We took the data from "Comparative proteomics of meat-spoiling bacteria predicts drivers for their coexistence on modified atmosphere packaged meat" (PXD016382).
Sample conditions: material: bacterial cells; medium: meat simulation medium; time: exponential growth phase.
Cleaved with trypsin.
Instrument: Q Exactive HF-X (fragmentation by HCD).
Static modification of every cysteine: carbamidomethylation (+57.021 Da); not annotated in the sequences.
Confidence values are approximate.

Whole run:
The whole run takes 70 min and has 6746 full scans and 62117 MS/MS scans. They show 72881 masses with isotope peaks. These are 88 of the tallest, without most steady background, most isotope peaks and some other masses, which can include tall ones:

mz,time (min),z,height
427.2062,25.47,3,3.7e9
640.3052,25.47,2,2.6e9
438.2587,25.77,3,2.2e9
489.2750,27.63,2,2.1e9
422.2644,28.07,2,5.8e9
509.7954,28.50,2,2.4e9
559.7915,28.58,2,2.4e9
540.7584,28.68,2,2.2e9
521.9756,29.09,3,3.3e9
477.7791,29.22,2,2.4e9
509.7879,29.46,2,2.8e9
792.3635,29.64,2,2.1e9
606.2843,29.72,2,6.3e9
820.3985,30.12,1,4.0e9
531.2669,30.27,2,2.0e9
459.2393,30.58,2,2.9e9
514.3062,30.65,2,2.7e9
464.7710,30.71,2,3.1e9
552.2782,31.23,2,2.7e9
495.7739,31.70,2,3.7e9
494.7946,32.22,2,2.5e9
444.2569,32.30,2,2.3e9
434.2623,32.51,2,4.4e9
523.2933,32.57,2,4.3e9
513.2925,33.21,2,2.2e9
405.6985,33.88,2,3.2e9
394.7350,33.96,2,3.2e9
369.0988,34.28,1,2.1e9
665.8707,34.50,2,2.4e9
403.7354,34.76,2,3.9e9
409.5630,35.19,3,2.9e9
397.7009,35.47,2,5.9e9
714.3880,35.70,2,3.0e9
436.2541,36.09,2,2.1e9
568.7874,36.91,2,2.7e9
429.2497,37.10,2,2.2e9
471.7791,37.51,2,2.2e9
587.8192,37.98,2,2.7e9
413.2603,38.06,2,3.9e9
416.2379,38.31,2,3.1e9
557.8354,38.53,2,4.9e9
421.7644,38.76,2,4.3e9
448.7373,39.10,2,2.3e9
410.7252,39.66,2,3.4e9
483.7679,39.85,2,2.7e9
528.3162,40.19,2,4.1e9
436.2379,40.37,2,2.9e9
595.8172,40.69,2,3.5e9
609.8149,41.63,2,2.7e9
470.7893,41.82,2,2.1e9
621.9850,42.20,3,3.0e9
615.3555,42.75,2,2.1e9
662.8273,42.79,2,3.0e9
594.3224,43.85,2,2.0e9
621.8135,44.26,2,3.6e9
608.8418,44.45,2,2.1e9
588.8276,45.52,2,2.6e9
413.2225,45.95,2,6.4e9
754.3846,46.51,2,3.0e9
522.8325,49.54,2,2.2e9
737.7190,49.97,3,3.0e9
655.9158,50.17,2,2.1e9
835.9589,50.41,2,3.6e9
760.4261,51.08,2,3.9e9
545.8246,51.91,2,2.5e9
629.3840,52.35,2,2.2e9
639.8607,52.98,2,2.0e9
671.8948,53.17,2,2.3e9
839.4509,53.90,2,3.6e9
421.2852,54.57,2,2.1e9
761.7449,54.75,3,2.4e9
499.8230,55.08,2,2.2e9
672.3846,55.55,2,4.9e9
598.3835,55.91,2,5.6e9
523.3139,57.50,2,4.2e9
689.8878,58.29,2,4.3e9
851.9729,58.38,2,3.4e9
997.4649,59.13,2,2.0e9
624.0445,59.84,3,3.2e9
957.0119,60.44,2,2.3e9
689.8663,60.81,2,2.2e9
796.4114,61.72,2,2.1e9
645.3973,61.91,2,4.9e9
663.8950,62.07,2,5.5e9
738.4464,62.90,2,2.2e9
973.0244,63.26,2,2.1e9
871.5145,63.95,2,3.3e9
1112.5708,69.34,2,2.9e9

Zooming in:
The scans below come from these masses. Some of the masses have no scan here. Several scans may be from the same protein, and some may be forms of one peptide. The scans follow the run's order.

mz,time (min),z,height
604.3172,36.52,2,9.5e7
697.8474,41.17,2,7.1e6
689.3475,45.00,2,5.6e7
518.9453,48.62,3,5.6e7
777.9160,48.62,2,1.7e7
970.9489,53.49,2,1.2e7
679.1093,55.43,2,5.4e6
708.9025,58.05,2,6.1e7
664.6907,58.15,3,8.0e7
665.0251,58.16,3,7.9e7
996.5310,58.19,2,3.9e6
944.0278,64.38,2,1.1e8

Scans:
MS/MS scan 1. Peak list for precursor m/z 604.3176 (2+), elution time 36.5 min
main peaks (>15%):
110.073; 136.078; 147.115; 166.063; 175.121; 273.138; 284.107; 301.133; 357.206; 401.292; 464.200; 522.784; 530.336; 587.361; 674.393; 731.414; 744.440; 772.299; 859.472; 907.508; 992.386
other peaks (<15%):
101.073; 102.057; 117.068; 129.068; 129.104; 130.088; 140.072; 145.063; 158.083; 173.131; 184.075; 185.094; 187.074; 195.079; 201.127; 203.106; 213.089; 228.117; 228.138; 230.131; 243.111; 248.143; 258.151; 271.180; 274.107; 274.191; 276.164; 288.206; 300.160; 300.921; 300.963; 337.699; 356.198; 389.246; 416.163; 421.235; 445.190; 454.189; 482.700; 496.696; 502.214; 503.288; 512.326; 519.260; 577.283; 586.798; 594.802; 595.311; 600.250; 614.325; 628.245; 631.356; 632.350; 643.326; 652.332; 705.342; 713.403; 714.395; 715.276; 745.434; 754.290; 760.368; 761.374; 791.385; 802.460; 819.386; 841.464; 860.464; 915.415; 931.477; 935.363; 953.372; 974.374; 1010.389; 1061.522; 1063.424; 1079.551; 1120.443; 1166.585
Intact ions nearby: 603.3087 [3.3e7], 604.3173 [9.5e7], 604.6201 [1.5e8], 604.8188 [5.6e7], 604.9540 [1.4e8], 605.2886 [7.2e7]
First choice: YHYLQNLEK [0.99]
Marked peaks: 101.073 [imm. Q], 102.057 [imm. E], 110.073 [imm. H], 129.104 [y1-18], 130.088 [y1-17], 136.078 [imm. Y], 147.115 [y1], 258.151 [y2-18], 273.138 [a2], 301.133 [b2], 356.198 [int(LQN)], 389.246 [y3], 464.200 [b3], 503.288 [y4], 519.260 [int(YLQN)], 522.784 [y8^2+], 577.283 [b4], 595.311 [prec-18^2+], 614.325 [y5-17], 631.356 [y5], 705.342 [b5], 744.440 [y6], 819.386 [b6], 907.508 [y7], 1061.522 [b8]

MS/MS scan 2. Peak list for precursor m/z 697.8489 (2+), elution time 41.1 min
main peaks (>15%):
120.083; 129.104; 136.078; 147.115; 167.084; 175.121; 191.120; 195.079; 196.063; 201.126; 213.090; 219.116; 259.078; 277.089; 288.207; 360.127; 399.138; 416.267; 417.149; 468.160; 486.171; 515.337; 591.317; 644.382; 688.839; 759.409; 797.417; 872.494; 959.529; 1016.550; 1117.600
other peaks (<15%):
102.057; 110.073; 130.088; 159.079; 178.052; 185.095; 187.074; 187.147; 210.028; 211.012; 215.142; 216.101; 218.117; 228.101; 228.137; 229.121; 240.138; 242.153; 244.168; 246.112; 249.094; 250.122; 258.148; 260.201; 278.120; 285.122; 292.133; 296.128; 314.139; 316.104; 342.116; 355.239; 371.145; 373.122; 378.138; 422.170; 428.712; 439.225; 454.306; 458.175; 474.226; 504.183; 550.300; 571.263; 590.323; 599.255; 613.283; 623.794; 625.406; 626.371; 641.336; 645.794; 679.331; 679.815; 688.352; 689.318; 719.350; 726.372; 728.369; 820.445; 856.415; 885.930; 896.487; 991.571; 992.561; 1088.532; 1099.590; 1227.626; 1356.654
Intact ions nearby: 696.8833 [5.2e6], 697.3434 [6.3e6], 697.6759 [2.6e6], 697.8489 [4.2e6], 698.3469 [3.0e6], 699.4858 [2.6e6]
First choice: EM[Oxidation]TGSLDEVQIR as its M+1 isotope [0.99]
Marked peaks: 102.057 [a1], 159.079 [int(TG)], 175.121 [y1], 201.126 [int(SL)], 213.090 [b2-64], 228.101 [int(TGS-18)], 228.137 [int(VQ)], 229.121 [int(LD)], 240.138 [int(GSL-18)], 242.153 [int(QI)], 246.112 [int(TGS)], 249.094 [a2], 258.148 [int(GSL)], 259.078 [b2-18], 277.089 [b2], 288.207 [y2], 314.139 [b3-64], 360.127 [b3-18], 378.138 [b3], 416.267 [y3], 417.149 [b4-18], 504.183 [b5-18], 515.337 [y4], 550.300 [y10-18^2+], 626.371 [y5-18], 644.382 [y5], 759.409 [y6], 872.494 [y7], 959.529 [y8], 1016.550 [y9], 1099.590 [y10-18], 1117.600 [y10]

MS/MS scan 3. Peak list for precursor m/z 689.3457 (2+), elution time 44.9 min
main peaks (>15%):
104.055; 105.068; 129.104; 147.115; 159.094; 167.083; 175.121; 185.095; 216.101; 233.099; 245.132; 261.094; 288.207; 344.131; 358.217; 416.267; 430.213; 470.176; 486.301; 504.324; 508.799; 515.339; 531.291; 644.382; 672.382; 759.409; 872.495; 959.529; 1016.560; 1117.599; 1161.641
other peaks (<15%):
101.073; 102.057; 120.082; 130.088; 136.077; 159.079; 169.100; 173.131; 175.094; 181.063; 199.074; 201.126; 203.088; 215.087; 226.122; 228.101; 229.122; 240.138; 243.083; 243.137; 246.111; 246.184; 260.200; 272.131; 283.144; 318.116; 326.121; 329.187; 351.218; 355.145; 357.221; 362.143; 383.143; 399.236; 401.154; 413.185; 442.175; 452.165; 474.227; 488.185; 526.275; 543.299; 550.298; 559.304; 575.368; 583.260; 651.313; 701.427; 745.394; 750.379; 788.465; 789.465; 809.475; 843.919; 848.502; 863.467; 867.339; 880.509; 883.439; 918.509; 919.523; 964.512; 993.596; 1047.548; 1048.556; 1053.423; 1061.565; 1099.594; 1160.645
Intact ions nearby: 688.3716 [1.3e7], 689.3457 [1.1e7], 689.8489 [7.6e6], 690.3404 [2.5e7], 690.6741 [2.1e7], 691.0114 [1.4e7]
First choice: EMTGSLDEVQIR [0.99]
Marked peaks: 101.073 [imm. Q], 102.057 [a1], 104.055 [imm. M], 175.121 [y1], 228.101 [int(TGS-18)], 233.099 [a2], 243.083 [b2-18], 246.111 [int(TGS)], 261.094 [b2], 288.207 [y2], 344.131 [b3-18], 362.143 [b3], 399.236 [y3-17], 401.154 [b4-18], 416.267 [y3], 488.185 [b5-18], 515.339 [y4], 550.298 [y10-18^2+], 559.304 [y10^2+], 644.382 [y5], 759.409 [y6], 872.495 [y7], 959.529 [y8], 1016.560 [y9], 1099.594 [y10-18], 1117.599 [y10]
Probably mixed in: MADPTIVEEVM[Oxidation]K, 2+, precursor 689.84. Ions: 147.115 [y1], 203.088 [b2], 318.116 [b3], 651.313 [y5], 750.379 [y6], 863.467 [y7], 964.512 [y8], 1061.565 [y9]

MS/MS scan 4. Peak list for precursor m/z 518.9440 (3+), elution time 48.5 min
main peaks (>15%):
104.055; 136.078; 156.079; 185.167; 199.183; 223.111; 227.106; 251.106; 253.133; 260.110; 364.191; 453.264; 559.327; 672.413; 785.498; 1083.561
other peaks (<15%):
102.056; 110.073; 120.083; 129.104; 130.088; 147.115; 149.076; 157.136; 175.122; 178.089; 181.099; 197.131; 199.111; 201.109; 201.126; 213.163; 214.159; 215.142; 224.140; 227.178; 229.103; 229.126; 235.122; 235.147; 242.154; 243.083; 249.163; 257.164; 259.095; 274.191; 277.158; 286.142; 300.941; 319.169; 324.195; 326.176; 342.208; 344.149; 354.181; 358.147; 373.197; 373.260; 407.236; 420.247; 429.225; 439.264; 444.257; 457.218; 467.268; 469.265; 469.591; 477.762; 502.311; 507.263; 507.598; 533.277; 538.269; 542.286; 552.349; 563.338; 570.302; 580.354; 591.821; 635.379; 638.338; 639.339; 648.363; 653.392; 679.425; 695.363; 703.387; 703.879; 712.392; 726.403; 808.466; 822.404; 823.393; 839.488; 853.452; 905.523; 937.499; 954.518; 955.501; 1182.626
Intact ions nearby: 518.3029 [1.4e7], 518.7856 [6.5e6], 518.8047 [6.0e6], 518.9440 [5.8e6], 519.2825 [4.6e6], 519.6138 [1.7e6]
First choice: MQLVEDLYRPYK [0.99]
Marked peaks: 102.056 [imm. E], 104.055 [imm. M], 129.104 [y1-18], 130.088 [y1-17], 136.078 [imm. Y], 147.115 [y1], 243.083 [b2-17], 260.110 [b2], 373.197 [b3], 407.236 [y3], 420.247 [y6^2+], 477.762 [y7^2+], 533.277 [y8-18^2+], 542.286 [y8^2+], 563.338 [y4], 591.821 [y9^2+], 648.363 [y10^2+], 703.387 [y11-18^2+], 703.879 [y11-17^2+], 712.392 [y11^2+], 726.403 [y5], 839.488 [y6], 954.518 [y7], 1083.561 [y8], 1182.626 [y9]

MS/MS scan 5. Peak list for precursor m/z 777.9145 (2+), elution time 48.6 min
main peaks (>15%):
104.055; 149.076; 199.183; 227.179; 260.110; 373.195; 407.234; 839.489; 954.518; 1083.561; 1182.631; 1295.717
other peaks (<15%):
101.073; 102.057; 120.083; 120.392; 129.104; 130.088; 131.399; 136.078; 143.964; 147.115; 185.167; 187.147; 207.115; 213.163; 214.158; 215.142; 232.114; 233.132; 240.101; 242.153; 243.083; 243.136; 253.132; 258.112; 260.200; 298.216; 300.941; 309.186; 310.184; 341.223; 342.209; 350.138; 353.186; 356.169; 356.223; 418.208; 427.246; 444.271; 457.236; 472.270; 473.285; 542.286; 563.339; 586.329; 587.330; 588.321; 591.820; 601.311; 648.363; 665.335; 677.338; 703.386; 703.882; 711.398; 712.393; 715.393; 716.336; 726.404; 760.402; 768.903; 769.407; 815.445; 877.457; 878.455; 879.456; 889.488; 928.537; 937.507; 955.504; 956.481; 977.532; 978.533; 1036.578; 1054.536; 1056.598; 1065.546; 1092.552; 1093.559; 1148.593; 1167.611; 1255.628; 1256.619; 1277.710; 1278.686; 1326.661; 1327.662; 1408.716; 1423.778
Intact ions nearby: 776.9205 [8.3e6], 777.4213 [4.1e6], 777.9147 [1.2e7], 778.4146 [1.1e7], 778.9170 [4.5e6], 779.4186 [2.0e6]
Same neutral mass as scan 4, in a different charge state and at about the same time. Recurring here: scan 4's y6, y7, y8, y8^2+, y9, y9^2+, y10^2+ and y11^2+.
First choice: MQLVEDLYRPYK [0.99]
Marked peaks: 101.073 [imm. Q], 102.057 [imm. E], 104.055 [imm. M], 129.104 [y1-18], 130.088 [y1-17], 136.078 [imm. Y], 147.115 [y1], 185.167 [int(LV-28)], 213.163 [int(LV)], 214.158 [int(QL-28)], 232.114 [a2], 242.153 [int(QL)], 243.083 [b2-17], 260.110 [b2], 310.184 [y2], 341.223 [int(QLV)], 342.209 [int(LVE)], 356.169 [b3-17], 373.195 [b3], 407.234 [y3], 444.271 [a4], 457.236 [int(LVED)], 472.270 [b4], 542.286 [y8^2+], 563.339 [y4], 591.820 [y9^2+], 601.311 [b5], 648.363 [y10^2+], 703.386 [y11-18^2+], 703.882 [y11-17^2+], 712.393 [y11^2+], 716.336 [b6], 726.404 [y5], 768.903 [prec-18^2+], 769.407 [prec-17^2+], 839.489 [y6], 954.518 [y7], 1065.546 [y8-18], 1083.561 [y8], 1148.593 [b9], 1182.631 [y9], 1277.710 [y10-18], 1278.686 [y10-17], 1295.717 [y10], 1408.716 [b11], 1423.778 [y11]

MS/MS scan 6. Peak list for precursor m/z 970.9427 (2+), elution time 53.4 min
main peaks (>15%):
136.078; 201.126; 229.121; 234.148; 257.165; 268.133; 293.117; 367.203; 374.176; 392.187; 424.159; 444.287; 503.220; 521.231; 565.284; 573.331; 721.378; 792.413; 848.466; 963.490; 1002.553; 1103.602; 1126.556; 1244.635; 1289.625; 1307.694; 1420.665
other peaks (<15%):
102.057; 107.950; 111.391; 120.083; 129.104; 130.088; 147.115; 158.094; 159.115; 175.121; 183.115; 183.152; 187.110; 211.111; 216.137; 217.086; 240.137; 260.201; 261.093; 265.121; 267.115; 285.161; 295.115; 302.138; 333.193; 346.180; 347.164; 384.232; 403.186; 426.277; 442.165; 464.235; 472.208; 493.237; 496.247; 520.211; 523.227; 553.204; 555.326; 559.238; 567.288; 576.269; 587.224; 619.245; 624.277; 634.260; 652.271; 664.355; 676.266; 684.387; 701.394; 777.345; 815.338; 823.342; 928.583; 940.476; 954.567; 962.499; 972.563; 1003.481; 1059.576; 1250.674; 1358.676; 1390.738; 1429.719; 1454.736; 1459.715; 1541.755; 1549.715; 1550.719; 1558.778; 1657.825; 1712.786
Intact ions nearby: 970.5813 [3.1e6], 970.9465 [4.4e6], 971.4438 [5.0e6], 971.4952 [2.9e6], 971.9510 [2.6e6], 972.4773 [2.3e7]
First choice: EVYEMYYDFQEPISK [0.90]
Marked peaks: 102.057 [a1], 120.083 [imm. F], 129.104 [y1-18], 130.088 [y1-17], 136.078 [imm. Y], 147.115 [y1], 201.126 [a2], 211.111 [b2-18], 216.137 [y2-18], 229.121 [b2], 234.148 [y2], 261.093 [int(EM)], 265.121 [int(YE-28)], 293.117 [int(YE)], 295.115 [int(MY)], 374.176 [b3-18], 392.187 [b3], 424.159 [int(YEM)], 426.277 [y4-18], 442.165 [int(YYD)], 444.287 [y4], 493.237 [a4], 503.220 [b4-18], 520.211 [int(DFQE)], 521.231 [b4], 523.227 [int(VYEM)], 555.326 [y5-18], 573.331 [y5], 587.224 [int(YEMY)], 624.277 [a5], 634.260 [b5-18], 652.271 [b5], 701.394 [y6], 815.338 [b6], 848.466 [y7], 963.490 [y8], 1126.556 [y9], 1289.625 [y10], 1420.665 [y11], 1549.715 [y12], 1550.719 [y12 iso1], 1712.786 [y13]

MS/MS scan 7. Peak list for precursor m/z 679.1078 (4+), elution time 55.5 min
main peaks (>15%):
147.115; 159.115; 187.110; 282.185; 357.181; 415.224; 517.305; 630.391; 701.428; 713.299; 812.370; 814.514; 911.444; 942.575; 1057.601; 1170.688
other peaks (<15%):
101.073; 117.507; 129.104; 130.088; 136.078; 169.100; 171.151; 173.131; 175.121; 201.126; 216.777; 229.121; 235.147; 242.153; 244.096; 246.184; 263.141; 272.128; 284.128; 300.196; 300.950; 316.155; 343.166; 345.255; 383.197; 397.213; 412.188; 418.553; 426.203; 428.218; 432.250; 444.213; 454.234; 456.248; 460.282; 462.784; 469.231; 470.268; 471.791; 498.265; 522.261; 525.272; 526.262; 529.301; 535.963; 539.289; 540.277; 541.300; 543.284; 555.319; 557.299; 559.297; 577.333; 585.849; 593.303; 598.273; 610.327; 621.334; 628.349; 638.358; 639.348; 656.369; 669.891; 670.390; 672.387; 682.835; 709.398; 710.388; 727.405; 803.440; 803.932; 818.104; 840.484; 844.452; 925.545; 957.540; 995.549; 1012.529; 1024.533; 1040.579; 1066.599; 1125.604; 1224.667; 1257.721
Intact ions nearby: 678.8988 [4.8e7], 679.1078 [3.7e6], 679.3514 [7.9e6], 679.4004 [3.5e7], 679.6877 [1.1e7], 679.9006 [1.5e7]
First choice: unknown

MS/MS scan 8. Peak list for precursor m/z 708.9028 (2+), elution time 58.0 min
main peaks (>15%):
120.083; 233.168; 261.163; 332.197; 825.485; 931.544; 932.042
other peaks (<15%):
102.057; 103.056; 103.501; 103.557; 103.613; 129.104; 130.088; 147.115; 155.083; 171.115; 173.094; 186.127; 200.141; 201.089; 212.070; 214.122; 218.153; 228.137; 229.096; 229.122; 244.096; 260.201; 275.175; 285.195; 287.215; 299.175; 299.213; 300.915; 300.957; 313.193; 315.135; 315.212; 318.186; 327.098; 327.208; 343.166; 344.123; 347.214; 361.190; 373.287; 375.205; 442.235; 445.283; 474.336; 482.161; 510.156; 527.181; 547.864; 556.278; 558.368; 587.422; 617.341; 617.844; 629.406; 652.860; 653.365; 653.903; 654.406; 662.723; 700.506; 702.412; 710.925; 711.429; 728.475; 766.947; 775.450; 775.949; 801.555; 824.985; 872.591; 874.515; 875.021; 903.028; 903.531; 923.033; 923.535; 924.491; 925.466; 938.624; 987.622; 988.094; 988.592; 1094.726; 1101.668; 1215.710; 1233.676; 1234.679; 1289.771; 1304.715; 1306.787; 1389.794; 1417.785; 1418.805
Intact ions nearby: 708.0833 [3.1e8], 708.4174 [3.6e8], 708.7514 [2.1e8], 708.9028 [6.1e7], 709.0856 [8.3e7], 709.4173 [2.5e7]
First choice: AENNDATILTLLK as its M+1 isotope [0.90]
Marked peaks: 102.057 [imm. E], 129.104 [y1-18], 130.088 [y1-17], 147.115 [y1], 173.094 [a2], 201.089 [b2], 260.201 [y2], 315.135 [b3], 373.287 [y3], 474.336 [y4], 527.181 [b5-17], 587.422 [y5], 700.506 [y6], 801.555 [y7], 872.591 [y8], 987.622 [y9], 1101.668 [y10], 1215.710 [y11]

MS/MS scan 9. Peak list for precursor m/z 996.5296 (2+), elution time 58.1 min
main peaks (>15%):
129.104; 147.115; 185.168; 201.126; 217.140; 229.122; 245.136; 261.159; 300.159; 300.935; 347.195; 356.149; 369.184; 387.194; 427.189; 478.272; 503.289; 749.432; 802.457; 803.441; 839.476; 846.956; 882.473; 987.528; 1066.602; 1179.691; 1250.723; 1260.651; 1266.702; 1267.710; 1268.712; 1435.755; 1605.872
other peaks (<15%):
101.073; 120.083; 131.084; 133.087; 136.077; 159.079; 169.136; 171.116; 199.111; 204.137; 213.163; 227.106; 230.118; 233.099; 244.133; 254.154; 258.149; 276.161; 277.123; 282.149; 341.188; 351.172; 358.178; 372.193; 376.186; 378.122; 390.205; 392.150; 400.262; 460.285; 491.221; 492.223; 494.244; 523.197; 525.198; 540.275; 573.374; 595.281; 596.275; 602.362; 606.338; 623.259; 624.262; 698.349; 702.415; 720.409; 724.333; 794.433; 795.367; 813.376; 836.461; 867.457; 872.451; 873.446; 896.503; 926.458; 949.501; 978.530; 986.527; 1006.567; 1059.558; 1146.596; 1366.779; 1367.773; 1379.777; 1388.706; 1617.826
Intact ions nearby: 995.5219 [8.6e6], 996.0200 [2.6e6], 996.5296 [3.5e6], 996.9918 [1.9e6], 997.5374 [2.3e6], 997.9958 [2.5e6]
First choice: EVASPEEALAGVHEILAEK [0.99]
Marked peaks: 129.104 [y1-18], 131.084 [int(AS-28)], 147.115 [y1], 159.079 [int(AS)], 171.116 [int(VA)], 199.111 [int(PE-28)], 201.126 [a2], 227.106 [int(PE)], 229.122 [b2], 258.149 [y2-18], 276.161 [y2], 282.149 [b3-18], 300.159 [b3], 347.195 [y3], 356.149 [int(PEE)], 369.184 [b4-18], 387.194 [b4], 427.189 [int(PEEA)], 460.285 [y4], 540.275 [int(PEEAL)], 573.374 [y5], 595.281 [b6-18], 702.415 [y6], 724.333 [b7-18], 794.433 [y15-18^2+], 795.367 [b8-18], 803.441 [y15^2+], 813.376 [b8], 839.476 [y7], 846.956 [y16^2+], 882.473 [y17^2+], 926.458 [b9], 978.530 [y9-17], 987.528 [prec-18^2+], 1066.602 [y10], 1179.691 [y11], 1250.723 [y12], 1379.777 [y13], 1605.872 [y15]
Probably mixed in: LMMTQQNSYFFVLENK, 2+, precursor 996.99. Ions: 245.136 [b2], 261.159 [y2], 390.205 [y3], 503.289 [y4], 602.362 [y5], 749.432 [y6], 896.503 [y7], 1146.596 [y9], 1260.651 [y10], 1388.706 [y11]

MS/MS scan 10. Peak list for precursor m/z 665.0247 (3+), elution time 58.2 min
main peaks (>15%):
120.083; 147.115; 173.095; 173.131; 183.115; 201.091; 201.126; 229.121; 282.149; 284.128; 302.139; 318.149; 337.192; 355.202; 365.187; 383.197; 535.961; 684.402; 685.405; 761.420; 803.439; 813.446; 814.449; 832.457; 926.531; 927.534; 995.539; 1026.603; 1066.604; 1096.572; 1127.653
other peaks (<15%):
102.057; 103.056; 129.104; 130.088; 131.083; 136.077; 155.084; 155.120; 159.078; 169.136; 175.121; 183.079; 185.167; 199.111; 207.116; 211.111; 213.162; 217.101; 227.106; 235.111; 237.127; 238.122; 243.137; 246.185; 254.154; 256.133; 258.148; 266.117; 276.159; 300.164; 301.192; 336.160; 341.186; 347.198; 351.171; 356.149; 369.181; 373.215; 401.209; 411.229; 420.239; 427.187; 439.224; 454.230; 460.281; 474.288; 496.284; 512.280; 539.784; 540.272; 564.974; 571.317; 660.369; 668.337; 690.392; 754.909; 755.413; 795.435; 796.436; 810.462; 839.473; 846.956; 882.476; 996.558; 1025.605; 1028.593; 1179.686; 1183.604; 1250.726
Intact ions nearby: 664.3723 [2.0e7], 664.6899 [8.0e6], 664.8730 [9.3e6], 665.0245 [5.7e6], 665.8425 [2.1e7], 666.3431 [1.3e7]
First choice: EVASPEEALAGVHEILAEK as its M+1 isotope [0.99]
Marked peaks: 102.057 [a1], 129.104 [y1-18], 130.088 [y1-17], 147.115 [y1], 201.126 [a2], 211.111 [b2-18], 229.121 [b2], 238.122 [int(ASP-18)], 256.133 [int(ASP)], 258.148 [y2-18], 276.159 [y2], 282.149 [b3-18], 347.198 [y3], 355.202 [int(VASP)], 356.149 [int(PEE)], 369.181 [b4-18], 420.239 [y7^2+], 427.187 [int(PEEA)], 460.281 [y4], 540.272 [int(PEEAL)], 564.974 [y16^3+], 684.402 [y6-18], 685.405 [y6-18 iso1], 690.392 [y13^2+], 754.909 [y14^2+], 755.413 [y14^2+ iso1], 803.439 [y15^2+], 839.473 [y7], 846.956 [y16^2+], 882.476 [y17^2+], 1066.604 [y10], 1179.686 [y11], 1250.726 [y12]

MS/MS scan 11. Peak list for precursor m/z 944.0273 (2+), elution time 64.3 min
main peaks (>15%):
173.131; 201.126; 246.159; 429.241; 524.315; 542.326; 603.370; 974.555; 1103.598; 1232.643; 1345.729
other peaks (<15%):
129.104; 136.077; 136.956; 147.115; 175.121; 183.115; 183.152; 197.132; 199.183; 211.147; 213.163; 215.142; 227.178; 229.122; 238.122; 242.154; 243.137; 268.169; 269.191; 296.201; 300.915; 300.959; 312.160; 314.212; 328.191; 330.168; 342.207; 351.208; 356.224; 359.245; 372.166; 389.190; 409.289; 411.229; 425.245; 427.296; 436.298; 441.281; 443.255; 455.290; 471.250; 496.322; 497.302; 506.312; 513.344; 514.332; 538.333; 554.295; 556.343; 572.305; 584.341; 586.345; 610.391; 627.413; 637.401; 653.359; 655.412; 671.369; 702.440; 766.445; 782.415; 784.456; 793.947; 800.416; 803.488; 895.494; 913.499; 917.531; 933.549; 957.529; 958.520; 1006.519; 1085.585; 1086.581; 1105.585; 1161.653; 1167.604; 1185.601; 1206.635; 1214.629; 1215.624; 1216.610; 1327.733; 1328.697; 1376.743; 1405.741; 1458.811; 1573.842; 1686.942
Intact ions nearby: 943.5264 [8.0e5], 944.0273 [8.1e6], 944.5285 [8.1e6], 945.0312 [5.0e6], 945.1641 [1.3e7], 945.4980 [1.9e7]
First choice: TVLDLLEEGNTVPFIAR [0.99]
Marked peaks: 173.131 [a2], 175.121 [y1], 183.115 [b2-18], 197.132 [int(VP)], 199.183 [int(LL-28)], 201.126 [b2], 213.163 [int(VL)], 215.142 [int(LE-28)], 227.178 [int(LL)], 229.122 [int(LD)], 243.137 [int(LE)], 246.159 [y2], 296.201 [b3-18], 314.212 [b3], 328.191 [int(VLD)], 342.207 [int(LDL)], 356.224 [int(LLE)], 359.245 [y3], 411.229 [b4-18], 429.241 [b4], 455.290 [int(LDLL)], 471.250 [int(DLLE)], 506.312 [y4], 514.332 [a5], 524.315 [b5-18], 542.326 [b5], 586.345 [y5-17], 603.370 [y5], 627.413 [a6], 637.401 [b6-18], 655.412 [b6], 702.440 [y6], 766.445 [b7-18], 784.456 [b7], 803.488 [y7], 895.494 [b8-18], 913.499 [b8], 917.531 [y8], 957.529 [y9-17], 974.555 [y9], 1085.585 [y10-18], 1086.581 [y10-17], 1103.598 [y10], 1167.604 [b11-18], 1214.629 [y11-18], 1215.624 [y11-17], 1232.643 [y11], 1328.697 [y12-17], 1345.729 [y12], 1458.811 [y13], 1573.842 [y14], 1686.942 [y15]

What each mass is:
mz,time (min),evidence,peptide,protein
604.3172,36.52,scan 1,YHYLQNLEK,RNA-binding transcriptional accessory protein (A0A2R8A344)
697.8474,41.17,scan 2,EM[Oxidation]TGSLDEVQIR as its M+1 isotope,RNA-binding transcriptional accessory protein (A0A2R8A344)
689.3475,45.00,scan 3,EMTGSLDEVQIR,RNA-binding transcriptional accessory protein (A0A2R8A344)
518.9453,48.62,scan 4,MQLVEDLYRPYK,RNA-binding transcriptional accessory protein (A0A2R8A344)
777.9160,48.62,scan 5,MQLVEDLYRPYK,RNA-binding transcriptional accessory protein (A0A2R8A344)
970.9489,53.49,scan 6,EVYEMYYDFQEPISK,RNA-binding transcriptional accessory protein (A0A2R8A344)
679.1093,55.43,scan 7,unknown,-
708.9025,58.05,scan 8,AENNDATILTLLK as its M+1 isotope,RNA-binding transcriptional accessory protein (A0A2R8A344)
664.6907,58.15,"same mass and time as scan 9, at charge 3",EVASPEEALAGVHEILAEK,RNA-binding transcriptional accessory protein (A0A2R8A344)
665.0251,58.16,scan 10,EVASPEEALAGVHEILAEK as its M+1 isotope,RNA-binding transcriptional accessory protein (A0A2R8A344)
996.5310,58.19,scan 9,EVASPEEALAGVHEILAEK,RNA-binding transcriptional accessory protein (A0A2R8A344)
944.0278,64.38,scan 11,TVLDLLEEGNTVPFIAR,RNA-binding transcriptional accessory protein (A0A2R8A344)

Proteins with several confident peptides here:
- Scans 1, 2, 3, 4, 5, 6, 8, 9, 10 and 11: 7 peptides of RNA-binding transcriptional accessory protein (CKN69_05935, A0A2R8A344). These scans cover residues 2-14, 27-43, 47-58, 64-72, 101-112, 156-174 and 208-222 of its 727 residues.